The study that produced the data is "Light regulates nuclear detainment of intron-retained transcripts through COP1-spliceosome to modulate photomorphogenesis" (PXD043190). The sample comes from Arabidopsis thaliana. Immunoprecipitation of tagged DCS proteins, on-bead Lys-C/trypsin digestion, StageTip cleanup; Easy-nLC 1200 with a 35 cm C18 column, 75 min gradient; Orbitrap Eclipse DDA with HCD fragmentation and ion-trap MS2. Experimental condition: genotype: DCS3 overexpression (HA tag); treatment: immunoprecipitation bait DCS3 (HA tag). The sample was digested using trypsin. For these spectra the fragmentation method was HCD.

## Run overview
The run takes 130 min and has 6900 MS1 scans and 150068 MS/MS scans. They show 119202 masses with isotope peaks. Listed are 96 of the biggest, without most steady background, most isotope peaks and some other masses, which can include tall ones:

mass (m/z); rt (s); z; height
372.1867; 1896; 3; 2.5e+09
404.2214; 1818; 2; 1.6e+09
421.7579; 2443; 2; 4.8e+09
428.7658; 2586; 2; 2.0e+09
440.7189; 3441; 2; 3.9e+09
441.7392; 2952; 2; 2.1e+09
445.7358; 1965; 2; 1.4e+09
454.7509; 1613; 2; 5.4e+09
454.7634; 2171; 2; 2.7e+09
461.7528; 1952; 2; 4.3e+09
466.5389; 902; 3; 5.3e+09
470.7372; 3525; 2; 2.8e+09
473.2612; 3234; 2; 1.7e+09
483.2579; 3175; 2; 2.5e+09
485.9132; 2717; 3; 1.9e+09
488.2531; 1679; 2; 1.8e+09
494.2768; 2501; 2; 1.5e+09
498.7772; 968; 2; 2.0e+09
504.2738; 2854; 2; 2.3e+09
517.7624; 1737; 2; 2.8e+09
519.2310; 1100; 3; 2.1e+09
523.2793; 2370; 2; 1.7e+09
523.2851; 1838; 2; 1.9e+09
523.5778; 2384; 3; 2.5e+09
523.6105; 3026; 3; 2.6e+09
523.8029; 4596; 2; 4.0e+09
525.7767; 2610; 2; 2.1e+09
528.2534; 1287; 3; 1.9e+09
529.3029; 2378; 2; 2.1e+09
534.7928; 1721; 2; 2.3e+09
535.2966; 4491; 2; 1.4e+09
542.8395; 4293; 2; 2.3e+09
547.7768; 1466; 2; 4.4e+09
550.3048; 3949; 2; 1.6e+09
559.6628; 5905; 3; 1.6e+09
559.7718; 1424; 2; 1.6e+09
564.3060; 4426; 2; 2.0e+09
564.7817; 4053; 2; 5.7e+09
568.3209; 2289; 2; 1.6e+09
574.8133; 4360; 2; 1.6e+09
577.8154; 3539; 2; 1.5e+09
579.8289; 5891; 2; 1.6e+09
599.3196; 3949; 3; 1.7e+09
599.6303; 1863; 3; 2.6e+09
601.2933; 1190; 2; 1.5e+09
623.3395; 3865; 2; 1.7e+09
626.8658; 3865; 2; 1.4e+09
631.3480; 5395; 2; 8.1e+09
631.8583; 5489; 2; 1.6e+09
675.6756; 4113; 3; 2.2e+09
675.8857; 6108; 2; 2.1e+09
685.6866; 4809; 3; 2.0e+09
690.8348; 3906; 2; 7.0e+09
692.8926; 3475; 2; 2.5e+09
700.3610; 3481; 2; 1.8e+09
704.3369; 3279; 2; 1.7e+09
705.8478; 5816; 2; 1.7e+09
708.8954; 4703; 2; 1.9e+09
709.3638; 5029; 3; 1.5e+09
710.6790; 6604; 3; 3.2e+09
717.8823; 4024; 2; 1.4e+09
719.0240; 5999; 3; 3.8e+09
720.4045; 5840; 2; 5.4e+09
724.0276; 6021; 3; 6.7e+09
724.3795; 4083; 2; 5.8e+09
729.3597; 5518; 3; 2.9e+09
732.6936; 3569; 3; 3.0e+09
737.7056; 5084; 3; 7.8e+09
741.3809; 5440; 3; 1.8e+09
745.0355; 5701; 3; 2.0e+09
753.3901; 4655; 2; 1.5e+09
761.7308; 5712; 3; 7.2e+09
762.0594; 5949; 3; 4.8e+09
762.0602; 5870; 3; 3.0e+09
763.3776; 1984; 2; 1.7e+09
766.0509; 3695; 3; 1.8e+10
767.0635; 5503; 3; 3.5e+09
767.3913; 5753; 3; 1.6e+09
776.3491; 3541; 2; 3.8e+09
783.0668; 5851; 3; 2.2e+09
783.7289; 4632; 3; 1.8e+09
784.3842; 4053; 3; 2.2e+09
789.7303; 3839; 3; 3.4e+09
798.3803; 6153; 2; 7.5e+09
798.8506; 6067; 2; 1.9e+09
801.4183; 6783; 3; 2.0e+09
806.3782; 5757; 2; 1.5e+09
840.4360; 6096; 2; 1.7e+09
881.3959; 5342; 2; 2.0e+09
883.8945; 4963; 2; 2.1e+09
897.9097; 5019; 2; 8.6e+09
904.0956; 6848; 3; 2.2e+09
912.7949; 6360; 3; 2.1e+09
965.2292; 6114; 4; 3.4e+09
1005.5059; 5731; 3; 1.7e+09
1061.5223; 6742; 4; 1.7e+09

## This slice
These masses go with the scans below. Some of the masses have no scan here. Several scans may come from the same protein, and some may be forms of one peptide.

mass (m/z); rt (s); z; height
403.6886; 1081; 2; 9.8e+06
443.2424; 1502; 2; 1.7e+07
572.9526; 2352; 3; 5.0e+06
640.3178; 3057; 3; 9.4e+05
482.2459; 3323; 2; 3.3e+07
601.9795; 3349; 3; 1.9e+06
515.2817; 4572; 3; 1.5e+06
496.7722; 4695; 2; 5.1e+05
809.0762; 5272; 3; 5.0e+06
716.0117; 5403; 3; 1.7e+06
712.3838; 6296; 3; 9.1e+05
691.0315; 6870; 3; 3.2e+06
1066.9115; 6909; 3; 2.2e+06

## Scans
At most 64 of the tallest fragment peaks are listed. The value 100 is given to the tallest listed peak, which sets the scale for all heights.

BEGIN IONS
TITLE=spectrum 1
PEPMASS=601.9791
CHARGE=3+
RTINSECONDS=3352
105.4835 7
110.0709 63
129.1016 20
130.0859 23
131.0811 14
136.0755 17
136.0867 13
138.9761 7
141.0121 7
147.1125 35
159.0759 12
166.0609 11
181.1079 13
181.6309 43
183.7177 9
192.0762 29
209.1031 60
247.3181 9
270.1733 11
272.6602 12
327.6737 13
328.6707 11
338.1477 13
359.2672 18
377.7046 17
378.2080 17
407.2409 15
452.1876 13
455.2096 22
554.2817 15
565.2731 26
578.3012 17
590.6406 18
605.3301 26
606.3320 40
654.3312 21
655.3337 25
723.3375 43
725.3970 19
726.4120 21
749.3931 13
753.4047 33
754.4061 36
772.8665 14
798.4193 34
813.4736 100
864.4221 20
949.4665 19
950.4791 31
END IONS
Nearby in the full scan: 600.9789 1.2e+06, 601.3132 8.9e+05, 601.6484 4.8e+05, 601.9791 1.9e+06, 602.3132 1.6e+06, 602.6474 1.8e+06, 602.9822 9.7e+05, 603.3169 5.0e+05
Fragment ions:
110.0709  imm(H)
129.1016  y1-H2O
130.0859  y1-NH3
147.1125  y1
181.1079  a2
209.1031  b2
338.1477  b3
359.2672  y3
407.2409  y7^2
452.1876  b4
554.2817  internal PLEDV
565.2731  b5
578.3012  y15^3
723.3375  b13^2
772.8665  b14^2
798.4193  y14^2
813.4736  y7
Top hit: AHENITTSHPLEDVLK
Conf.: very likely
Protein: Dicer-like protein 4 (DCL4, P84634)

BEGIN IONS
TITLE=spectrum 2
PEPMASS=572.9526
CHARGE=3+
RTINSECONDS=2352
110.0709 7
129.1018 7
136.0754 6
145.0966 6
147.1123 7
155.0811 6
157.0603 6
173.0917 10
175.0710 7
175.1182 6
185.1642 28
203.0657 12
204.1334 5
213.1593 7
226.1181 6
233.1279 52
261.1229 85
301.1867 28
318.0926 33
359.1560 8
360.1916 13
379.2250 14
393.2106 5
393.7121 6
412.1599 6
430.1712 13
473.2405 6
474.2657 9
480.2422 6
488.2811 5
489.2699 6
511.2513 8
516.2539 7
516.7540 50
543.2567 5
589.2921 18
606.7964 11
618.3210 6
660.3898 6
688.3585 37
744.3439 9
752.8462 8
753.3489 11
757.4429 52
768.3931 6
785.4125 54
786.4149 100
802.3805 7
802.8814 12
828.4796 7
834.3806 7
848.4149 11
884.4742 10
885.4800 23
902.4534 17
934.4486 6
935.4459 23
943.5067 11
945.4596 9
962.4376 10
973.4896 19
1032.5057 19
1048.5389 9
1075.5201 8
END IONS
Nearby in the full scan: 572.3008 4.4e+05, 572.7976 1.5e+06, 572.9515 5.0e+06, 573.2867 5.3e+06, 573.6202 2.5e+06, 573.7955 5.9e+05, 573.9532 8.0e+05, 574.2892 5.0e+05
Fragment ions:
110.0709  imm(H)
129.1018  y1-H2O
136.0754  imm(Y)
147.1123  y1
185.1642  a2
204.1334  y2
213.1593  b2
301.1867  y3
489.2699  y5
606.7964  y11^2
752.8462  y13^2
753.3489  y13^2 iso1
802.3805  y14^2
802.8814  y14^2 iso1
834.3806  y8
962.4376  y9
1075.5201  y10
Top hit: IVEYHIQESETSPGK
Conf.: near certain
Protein: Nuclear transport factor 2 (NTF2) family protein (MUK11.15, Q9FMC7)

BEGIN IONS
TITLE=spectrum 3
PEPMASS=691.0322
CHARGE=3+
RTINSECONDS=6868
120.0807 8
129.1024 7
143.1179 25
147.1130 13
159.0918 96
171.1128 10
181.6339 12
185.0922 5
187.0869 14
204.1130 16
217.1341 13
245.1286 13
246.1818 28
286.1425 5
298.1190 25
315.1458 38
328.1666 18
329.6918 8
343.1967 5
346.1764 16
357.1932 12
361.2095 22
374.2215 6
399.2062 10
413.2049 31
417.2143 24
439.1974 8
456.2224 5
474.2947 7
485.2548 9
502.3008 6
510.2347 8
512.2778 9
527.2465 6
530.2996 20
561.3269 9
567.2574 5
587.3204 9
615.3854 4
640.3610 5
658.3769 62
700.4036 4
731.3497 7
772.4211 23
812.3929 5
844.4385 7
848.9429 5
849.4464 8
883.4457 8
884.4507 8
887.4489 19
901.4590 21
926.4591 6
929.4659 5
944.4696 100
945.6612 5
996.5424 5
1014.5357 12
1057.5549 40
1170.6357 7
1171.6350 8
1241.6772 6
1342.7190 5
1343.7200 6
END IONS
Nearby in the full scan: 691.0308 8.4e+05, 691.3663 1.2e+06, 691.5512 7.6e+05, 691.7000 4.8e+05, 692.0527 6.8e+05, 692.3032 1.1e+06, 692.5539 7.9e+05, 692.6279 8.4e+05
Fragment ions:
120.0807  imm(F)
129.1024  y1-H2O
143.1179  a2
147.1130  y1
159.0918  imm(W)
171.1128  b2
185.0922  internal PS
217.1341  internal PF-CO
245.1286  internal PF
246.1818  y2
286.1425  internal LGD
315.1458  internal WQ
328.1666  internal PFT-H2O
329.6918  y6^2
343.1967  y3-H2O
346.1764  internal PFT
357.1932  b3
361.2095  y3
413.2049  internal PSID
417.2143  internal PFTA
474.2947  y4
485.2548  b4
530.2996  internal PFTAL
561.3269  y5
658.3769  y6
772.4211  y7
848.9429  y16-H2O^2
849.4464  y16-NH3^2
883.4457  b8-H2O
884.4507  b8-H2O iso1
887.4489  y8
901.4590  b8
926.4591  y9-H2O
944.4696  y9
1014.5357  b9
1057.5549  y10
1170.6357  y11
1171.6350  y11 iso1
1241.6772  y12
1342.7190  y13
1343.7200  y13 iso1
Top hit: GLWQPFTALLGDNPSIDVK
Conf.: near certain
Protein: ATP synthase subunit gamma, mitochondrial (ATPC, Q96250)

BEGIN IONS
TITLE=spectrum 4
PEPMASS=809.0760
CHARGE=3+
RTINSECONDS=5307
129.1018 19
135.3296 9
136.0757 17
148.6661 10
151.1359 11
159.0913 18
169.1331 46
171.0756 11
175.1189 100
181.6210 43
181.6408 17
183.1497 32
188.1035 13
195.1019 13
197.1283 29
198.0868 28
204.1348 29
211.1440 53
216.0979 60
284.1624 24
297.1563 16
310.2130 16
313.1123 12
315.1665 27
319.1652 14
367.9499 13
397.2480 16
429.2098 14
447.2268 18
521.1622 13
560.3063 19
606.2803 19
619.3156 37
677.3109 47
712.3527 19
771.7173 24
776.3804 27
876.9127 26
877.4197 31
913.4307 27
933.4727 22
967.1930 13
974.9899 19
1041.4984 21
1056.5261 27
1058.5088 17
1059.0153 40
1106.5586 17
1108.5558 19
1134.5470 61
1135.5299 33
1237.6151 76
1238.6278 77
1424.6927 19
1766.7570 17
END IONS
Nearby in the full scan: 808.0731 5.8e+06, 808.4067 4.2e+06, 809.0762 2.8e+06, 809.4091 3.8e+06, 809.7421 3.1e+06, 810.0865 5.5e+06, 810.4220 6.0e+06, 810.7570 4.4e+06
Fragment ions:
129.1018  y1-H2O
136.0757  imm(Y)
159.0913  imm(W)
183.1497  a2
204.1348  y2
211.1440  b2
284.1624  internal PVS
310.2130  b3
319.1652  y3
397.2480  b4
447.2268  internal PVSY
560.3063  b5
606.2803  y6
619.3156  y12^2
677.3109  y7
712.3527  y13^2
776.3804  y8
876.9127  y16^2
877.4197  y16^2 iso1
913.4307  y9
933.4727  y17^2
1041.4984  y10
1058.5088  y19^2
1059.0153  y19^2 iso1
1237.6151  y12
1238.6278  y12 iso1
Top hit: LPVSYISQNWPVQHVAASEDGK
Conf.: near certain
Protein: hypothetical protein (AT9943_LOCUS14216, A0A7G2EUI3)

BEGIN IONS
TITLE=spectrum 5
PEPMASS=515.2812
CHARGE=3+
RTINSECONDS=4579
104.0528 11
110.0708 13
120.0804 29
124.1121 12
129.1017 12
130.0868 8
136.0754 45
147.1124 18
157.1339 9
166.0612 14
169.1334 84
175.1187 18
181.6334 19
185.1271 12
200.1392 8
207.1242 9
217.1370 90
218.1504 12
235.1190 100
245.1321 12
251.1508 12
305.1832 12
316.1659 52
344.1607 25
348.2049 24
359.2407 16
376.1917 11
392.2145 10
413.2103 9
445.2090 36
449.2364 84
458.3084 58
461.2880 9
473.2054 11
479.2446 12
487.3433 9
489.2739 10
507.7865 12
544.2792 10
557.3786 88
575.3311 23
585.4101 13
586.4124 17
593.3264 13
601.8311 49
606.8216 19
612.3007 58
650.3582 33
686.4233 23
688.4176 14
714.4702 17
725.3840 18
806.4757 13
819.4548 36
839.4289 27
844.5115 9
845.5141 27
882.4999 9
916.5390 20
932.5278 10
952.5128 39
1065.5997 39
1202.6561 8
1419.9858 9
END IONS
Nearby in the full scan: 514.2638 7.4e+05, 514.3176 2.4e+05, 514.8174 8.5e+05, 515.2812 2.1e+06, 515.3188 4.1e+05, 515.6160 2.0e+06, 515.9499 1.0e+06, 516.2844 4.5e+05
Fragment ions:
104.0528  imm(M)
110.0708  imm(H)
129.1017  y1-H2O
130.0868  y1-NH3
136.0754  imm(Y)
147.1124  y1
200.1392  y2-H2O
207.1242  internal PH-CO
217.1370  a2
218.1504  y2
235.1190  internal PH
245.1321  b2
251.1508  internal HL
305.1832  y3
348.2049  internal PHL
392.2145  y4
449.2364  y5
461.2880  internal PHLL
479.2446  b4
575.3311  internal PHLLN
601.8311  y11^2
612.3007  y6
650.3582  y12^2
688.4176  internal PHLLNL
725.3840  y7
819.4548  b7
839.4289  y8
952.5128  y9
1065.5997  y10
1202.6561  y11
Top hit: IMPHLLNLYGSSAK
Conf.: near certain
Protein: Nuclear transport factor 2 (NTF2) family protein (MUK11.15, Q9FMC7)

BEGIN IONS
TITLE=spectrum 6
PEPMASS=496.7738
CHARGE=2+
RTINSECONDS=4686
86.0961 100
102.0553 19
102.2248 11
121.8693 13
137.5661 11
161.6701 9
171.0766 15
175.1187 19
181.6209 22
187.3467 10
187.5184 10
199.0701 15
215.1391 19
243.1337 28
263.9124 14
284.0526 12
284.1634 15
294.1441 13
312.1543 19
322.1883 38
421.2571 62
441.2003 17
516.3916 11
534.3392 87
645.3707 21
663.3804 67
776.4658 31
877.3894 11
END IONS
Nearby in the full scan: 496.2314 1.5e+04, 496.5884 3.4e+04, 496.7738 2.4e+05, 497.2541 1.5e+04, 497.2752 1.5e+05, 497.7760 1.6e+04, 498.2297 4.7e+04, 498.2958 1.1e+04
Fragment ions:
86.0961  imm(L/I)
102.0553  a1
175.1187  y1
199.0701  b2-H2O
215.1391  internal LE-CO
243.1337  internal LE
312.1543  b3-H2O
322.1883  y2
421.2571  y3
441.2003  b4-H2O
534.3392  y4
645.3707  y5-H2O
663.3804  y5
776.4658  y6
Top hit: ESLELVFR
Conf.: near certain
Protein: Mitotic-spindle organizing protein 1A (GIP2, Q9C9T3) (or a close relative)

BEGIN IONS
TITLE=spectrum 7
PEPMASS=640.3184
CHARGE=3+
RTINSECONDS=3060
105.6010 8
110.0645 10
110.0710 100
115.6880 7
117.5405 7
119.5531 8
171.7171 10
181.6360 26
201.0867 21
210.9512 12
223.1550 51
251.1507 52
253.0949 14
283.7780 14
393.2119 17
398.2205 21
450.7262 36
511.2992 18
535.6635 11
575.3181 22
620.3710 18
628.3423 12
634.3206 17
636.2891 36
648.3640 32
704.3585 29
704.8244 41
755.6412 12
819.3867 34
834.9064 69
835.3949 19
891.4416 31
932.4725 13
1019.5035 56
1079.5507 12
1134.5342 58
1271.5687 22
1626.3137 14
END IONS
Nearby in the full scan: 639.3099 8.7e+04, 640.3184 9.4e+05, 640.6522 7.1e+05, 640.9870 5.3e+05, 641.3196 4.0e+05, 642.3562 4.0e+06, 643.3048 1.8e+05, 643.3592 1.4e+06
Fragment ions:
110.0710  imm(H)
223.1550  a2
251.1507  b2
253.0949  internal HD
393.2119  b6^2
398.2205  b3
450.7262  b7^2
511.2992  b4
575.3181  y5
620.3710  a5
634.3206  parent-H2O^3
636.2891  y11^2
648.3640  b5
704.3585  y6
704.8244  y12^2
819.3867  y7
834.9064  y14^2
891.4416  y15^2
932.4725  y8
1019.5035  y9
1134.5342  y10
1271.5687  y11
Top hit: HLFLHHDSLDEGELTR
Conf.: near certain
Protein: Dicer-like protein 4 (DCL4, P84634)

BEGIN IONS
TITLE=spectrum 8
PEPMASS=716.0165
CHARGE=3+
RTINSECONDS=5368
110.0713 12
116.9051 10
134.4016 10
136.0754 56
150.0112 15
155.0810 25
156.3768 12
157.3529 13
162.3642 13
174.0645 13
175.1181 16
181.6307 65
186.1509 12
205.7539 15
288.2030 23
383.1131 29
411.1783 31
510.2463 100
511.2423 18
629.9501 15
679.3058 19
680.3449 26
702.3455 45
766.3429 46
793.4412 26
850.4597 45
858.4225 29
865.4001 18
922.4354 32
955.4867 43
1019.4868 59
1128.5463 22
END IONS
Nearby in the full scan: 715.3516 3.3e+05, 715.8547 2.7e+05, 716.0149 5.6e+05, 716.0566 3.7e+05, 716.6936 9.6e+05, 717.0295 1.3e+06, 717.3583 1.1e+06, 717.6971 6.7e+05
Fragment ions:
110.0713  imm(H)
136.0754  imm(Y)
155.0810  internal PG
175.1181  y1
288.2030  y2
411.1783  b3
510.2463  b4
679.3058  y5
680.3449  b6
702.3455  y6-CH4SO
766.3429  y6
793.4412  b7
850.4597  b8
865.4001  y7
922.4354  y8
955.4867  y9-CH4SO
1019.4868  y9
Top hit: SWHVLGLGYNPGVSM(ox)DEIR
Conf.: near certain
Protein: Probable galacturonosyltransferase 9 (GAUT9, Q9FWA4)

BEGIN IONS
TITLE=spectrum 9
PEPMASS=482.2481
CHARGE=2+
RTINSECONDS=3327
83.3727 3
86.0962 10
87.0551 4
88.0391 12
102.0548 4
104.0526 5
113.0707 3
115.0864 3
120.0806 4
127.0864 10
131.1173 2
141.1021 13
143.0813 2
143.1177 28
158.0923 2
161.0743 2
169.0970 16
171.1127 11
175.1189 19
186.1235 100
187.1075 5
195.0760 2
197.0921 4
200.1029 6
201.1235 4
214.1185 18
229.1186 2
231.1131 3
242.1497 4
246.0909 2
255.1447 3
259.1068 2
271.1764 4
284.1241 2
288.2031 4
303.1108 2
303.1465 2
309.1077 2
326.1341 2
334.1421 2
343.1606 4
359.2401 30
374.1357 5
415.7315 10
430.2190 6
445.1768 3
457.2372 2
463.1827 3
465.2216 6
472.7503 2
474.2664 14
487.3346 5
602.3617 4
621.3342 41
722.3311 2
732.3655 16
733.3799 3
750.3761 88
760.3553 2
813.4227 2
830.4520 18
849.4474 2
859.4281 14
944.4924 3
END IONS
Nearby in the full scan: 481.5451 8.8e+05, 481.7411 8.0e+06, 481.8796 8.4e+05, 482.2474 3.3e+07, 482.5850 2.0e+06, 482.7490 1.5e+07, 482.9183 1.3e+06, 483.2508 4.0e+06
Fragment ions:
86.0962  imm(L/I)
87.0551  a1
88.0391  imm(D)
102.0548  imm(E)
120.0806  imm(F)
158.0923  y1-NH3
175.1189  y1
186.1235  a2
197.0921  b2-NH3
201.1235  internal VE-CO
214.1185  b2
229.1186  internal VE
271.1764  y2-NH3
288.2031  y2
326.1341  b3-NH3
334.1421  internal FDA
343.1606  b3
359.2401  y3
457.2372  y4-NH3
463.1827  internal EFDA
474.2664  y4
621.3342  y5
732.3655  y6-H2O
750.3761  y6
849.4474  y7
Top hit: NVEFDALR
Conf.: near certain
Protein: ATP synthase subunit gamma, mitochondrial (ATPC, Q96250)

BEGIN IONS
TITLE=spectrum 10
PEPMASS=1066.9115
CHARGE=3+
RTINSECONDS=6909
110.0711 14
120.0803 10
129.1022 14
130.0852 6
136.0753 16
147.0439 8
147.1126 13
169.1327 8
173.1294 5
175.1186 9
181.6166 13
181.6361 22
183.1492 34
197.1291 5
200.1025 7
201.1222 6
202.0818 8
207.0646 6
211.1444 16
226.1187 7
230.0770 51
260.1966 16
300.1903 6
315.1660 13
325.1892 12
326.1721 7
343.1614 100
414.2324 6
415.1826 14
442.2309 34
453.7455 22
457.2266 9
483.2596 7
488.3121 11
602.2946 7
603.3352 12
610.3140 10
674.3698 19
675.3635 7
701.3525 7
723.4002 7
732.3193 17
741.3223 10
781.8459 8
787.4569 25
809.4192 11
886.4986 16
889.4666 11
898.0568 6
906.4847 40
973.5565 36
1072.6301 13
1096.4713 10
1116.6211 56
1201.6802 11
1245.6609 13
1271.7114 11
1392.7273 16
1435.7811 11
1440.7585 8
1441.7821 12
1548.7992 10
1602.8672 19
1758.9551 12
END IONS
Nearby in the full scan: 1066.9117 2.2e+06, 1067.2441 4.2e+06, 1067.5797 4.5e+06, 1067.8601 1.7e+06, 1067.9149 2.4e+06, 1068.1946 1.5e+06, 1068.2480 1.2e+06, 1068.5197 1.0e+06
Fragment ions:
129.1022  y1-H2O
130.0852  y1-NH3
136.0753  imm(Y)
147.1126  y1
173.1294  internal LS-CO
183.1492  internal PL-CO
200.1025  internal AQ
201.1222  internal LS
202.0818  a2
211.1444  internal PL
230.0770  b2
260.1966  y2
300.1903  internal VLS
315.1660  a3
325.1892  internal NPL
343.1614  b3
414.2324  a4
415.1826  internal LADD
442.2309  b4
457.2266  internal DDIL
488.3121  y4
603.3352  y5
674.3698  y6
723.4002  b7-H2O
787.4569  y7
973.5565  y9
1072.6301  y10
1271.7114  y12
1440.7585  b13
1758.9551  y16
Top hit: NDIVLSVTELNKNPLNYAQVSVLADDILK
Conf.: near certain
Protein: ATP synthase subunit gamma, mitochondrial (ATPC, Q96250)

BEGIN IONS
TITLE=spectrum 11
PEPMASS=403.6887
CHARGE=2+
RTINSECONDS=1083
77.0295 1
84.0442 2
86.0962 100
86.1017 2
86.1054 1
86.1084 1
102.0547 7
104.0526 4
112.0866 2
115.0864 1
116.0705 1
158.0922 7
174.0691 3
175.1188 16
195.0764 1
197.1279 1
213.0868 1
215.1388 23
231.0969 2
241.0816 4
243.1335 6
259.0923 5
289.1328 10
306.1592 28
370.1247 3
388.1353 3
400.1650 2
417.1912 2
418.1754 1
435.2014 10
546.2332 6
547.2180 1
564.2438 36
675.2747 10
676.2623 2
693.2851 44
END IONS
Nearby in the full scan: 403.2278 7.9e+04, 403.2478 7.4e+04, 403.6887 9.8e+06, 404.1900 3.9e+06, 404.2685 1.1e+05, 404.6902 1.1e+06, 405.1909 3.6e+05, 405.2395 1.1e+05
Fragment ions: none
Top hit: none found

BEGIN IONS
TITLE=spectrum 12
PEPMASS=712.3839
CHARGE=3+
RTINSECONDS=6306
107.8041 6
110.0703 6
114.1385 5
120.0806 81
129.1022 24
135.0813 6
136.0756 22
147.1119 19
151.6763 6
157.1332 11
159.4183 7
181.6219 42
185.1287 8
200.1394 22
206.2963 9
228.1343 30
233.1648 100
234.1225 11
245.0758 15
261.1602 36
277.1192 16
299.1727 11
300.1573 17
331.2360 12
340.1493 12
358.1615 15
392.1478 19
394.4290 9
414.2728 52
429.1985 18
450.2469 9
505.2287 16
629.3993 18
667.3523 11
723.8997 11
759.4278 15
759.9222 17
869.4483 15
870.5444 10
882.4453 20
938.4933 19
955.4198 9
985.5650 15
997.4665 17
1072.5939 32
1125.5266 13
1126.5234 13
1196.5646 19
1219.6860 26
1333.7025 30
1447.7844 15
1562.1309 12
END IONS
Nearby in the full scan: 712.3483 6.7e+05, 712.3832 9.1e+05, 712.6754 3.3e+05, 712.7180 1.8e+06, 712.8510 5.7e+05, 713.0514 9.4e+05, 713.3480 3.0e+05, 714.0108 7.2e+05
Fragment ions:
120.0806  imm(F)
129.1022  y1-H2O
147.1119  y1
157.1332  internal LA-CO
185.1287  internal LA
200.1394  internal IN-CO
228.1343  internal IN
233.1648  a2
245.0758  internal ED
261.1602  b2
277.1192  internal FE
299.1727  internal AIN
300.1573  internal DLA
340.1493  internal EDL-H2O
358.1615  internal EDL
392.1478  internal FED
414.2728  y4
429.1985  internal EDLA
505.2287  b4
629.3993  y6
667.3523  y12^2
723.8997  y13^2
759.4278  y14^2
870.5444  y8
938.4933  b17^2
985.5650  y9
1072.5939  y10
1219.6860  y11
1333.7025  y12
Top hit: LFEDLAINFSDLQSKPGLK
Conf.: near certain
Protein: Probable galacturonosyltransferase 9 (GAUT9, Q9FWA4)

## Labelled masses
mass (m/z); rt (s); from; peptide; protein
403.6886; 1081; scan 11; unknown; -
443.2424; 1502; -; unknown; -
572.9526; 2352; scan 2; IVEYHIQESETSPGK; MUK11.15
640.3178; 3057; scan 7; HLFLHHDSLDEGELTR; DCL4
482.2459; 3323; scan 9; NVEFDALR; ATPC
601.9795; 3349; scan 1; AHENITTSHPLEDVLK; DCL4
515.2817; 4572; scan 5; IMPHLLNLYGSSAK; MUK11.15
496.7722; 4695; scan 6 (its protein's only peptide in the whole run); ESLELVFR; GIP2 (or a close relative) (rests on one peptide)
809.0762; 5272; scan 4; LPVSYISQNWPVQHVAASEDGK; hypothetical protein (A0A7G2EUI3)
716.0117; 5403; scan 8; SWHVLGLGYNPGVSM(ox)DEIR; GAUT9
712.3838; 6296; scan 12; LFEDLAINFSDLQSKPGLK; GAUT9
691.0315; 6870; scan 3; GLWQPFTALLGDNPSIDVK; ATPC
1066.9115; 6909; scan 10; NDIVLSVTELNKNPLNYAQVSVLADDILK; ATPC

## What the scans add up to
- Scans 1 and 7: 2 peptides of Dicer-like protein 4 (DCL4, P84634). These scans cover residues 1136-1151 and 1528-1543 of its 1702 residues.
- Scans 2 and 5: 2 peptides of Nuclear transport factor 2 (NTF2) family protein (MUK11.15, Q9FMC7). These scans cover residues 25-38 and 80-94 of its 178 residues.
- Scans 3, 9 and 10: 3 peptides of ATP synthase subunit gamma, mitochondrial (ATPC, Q96250). These scans cover residues 85-103 and 161-197 of its 325 residues.
- Scans 8 and 12: 2 peptides of Probable galacturonosyltransferase 9 (GAUT9, Q9FWA4). These scans cover residues 117-135 and 499-517 of its 561 residues.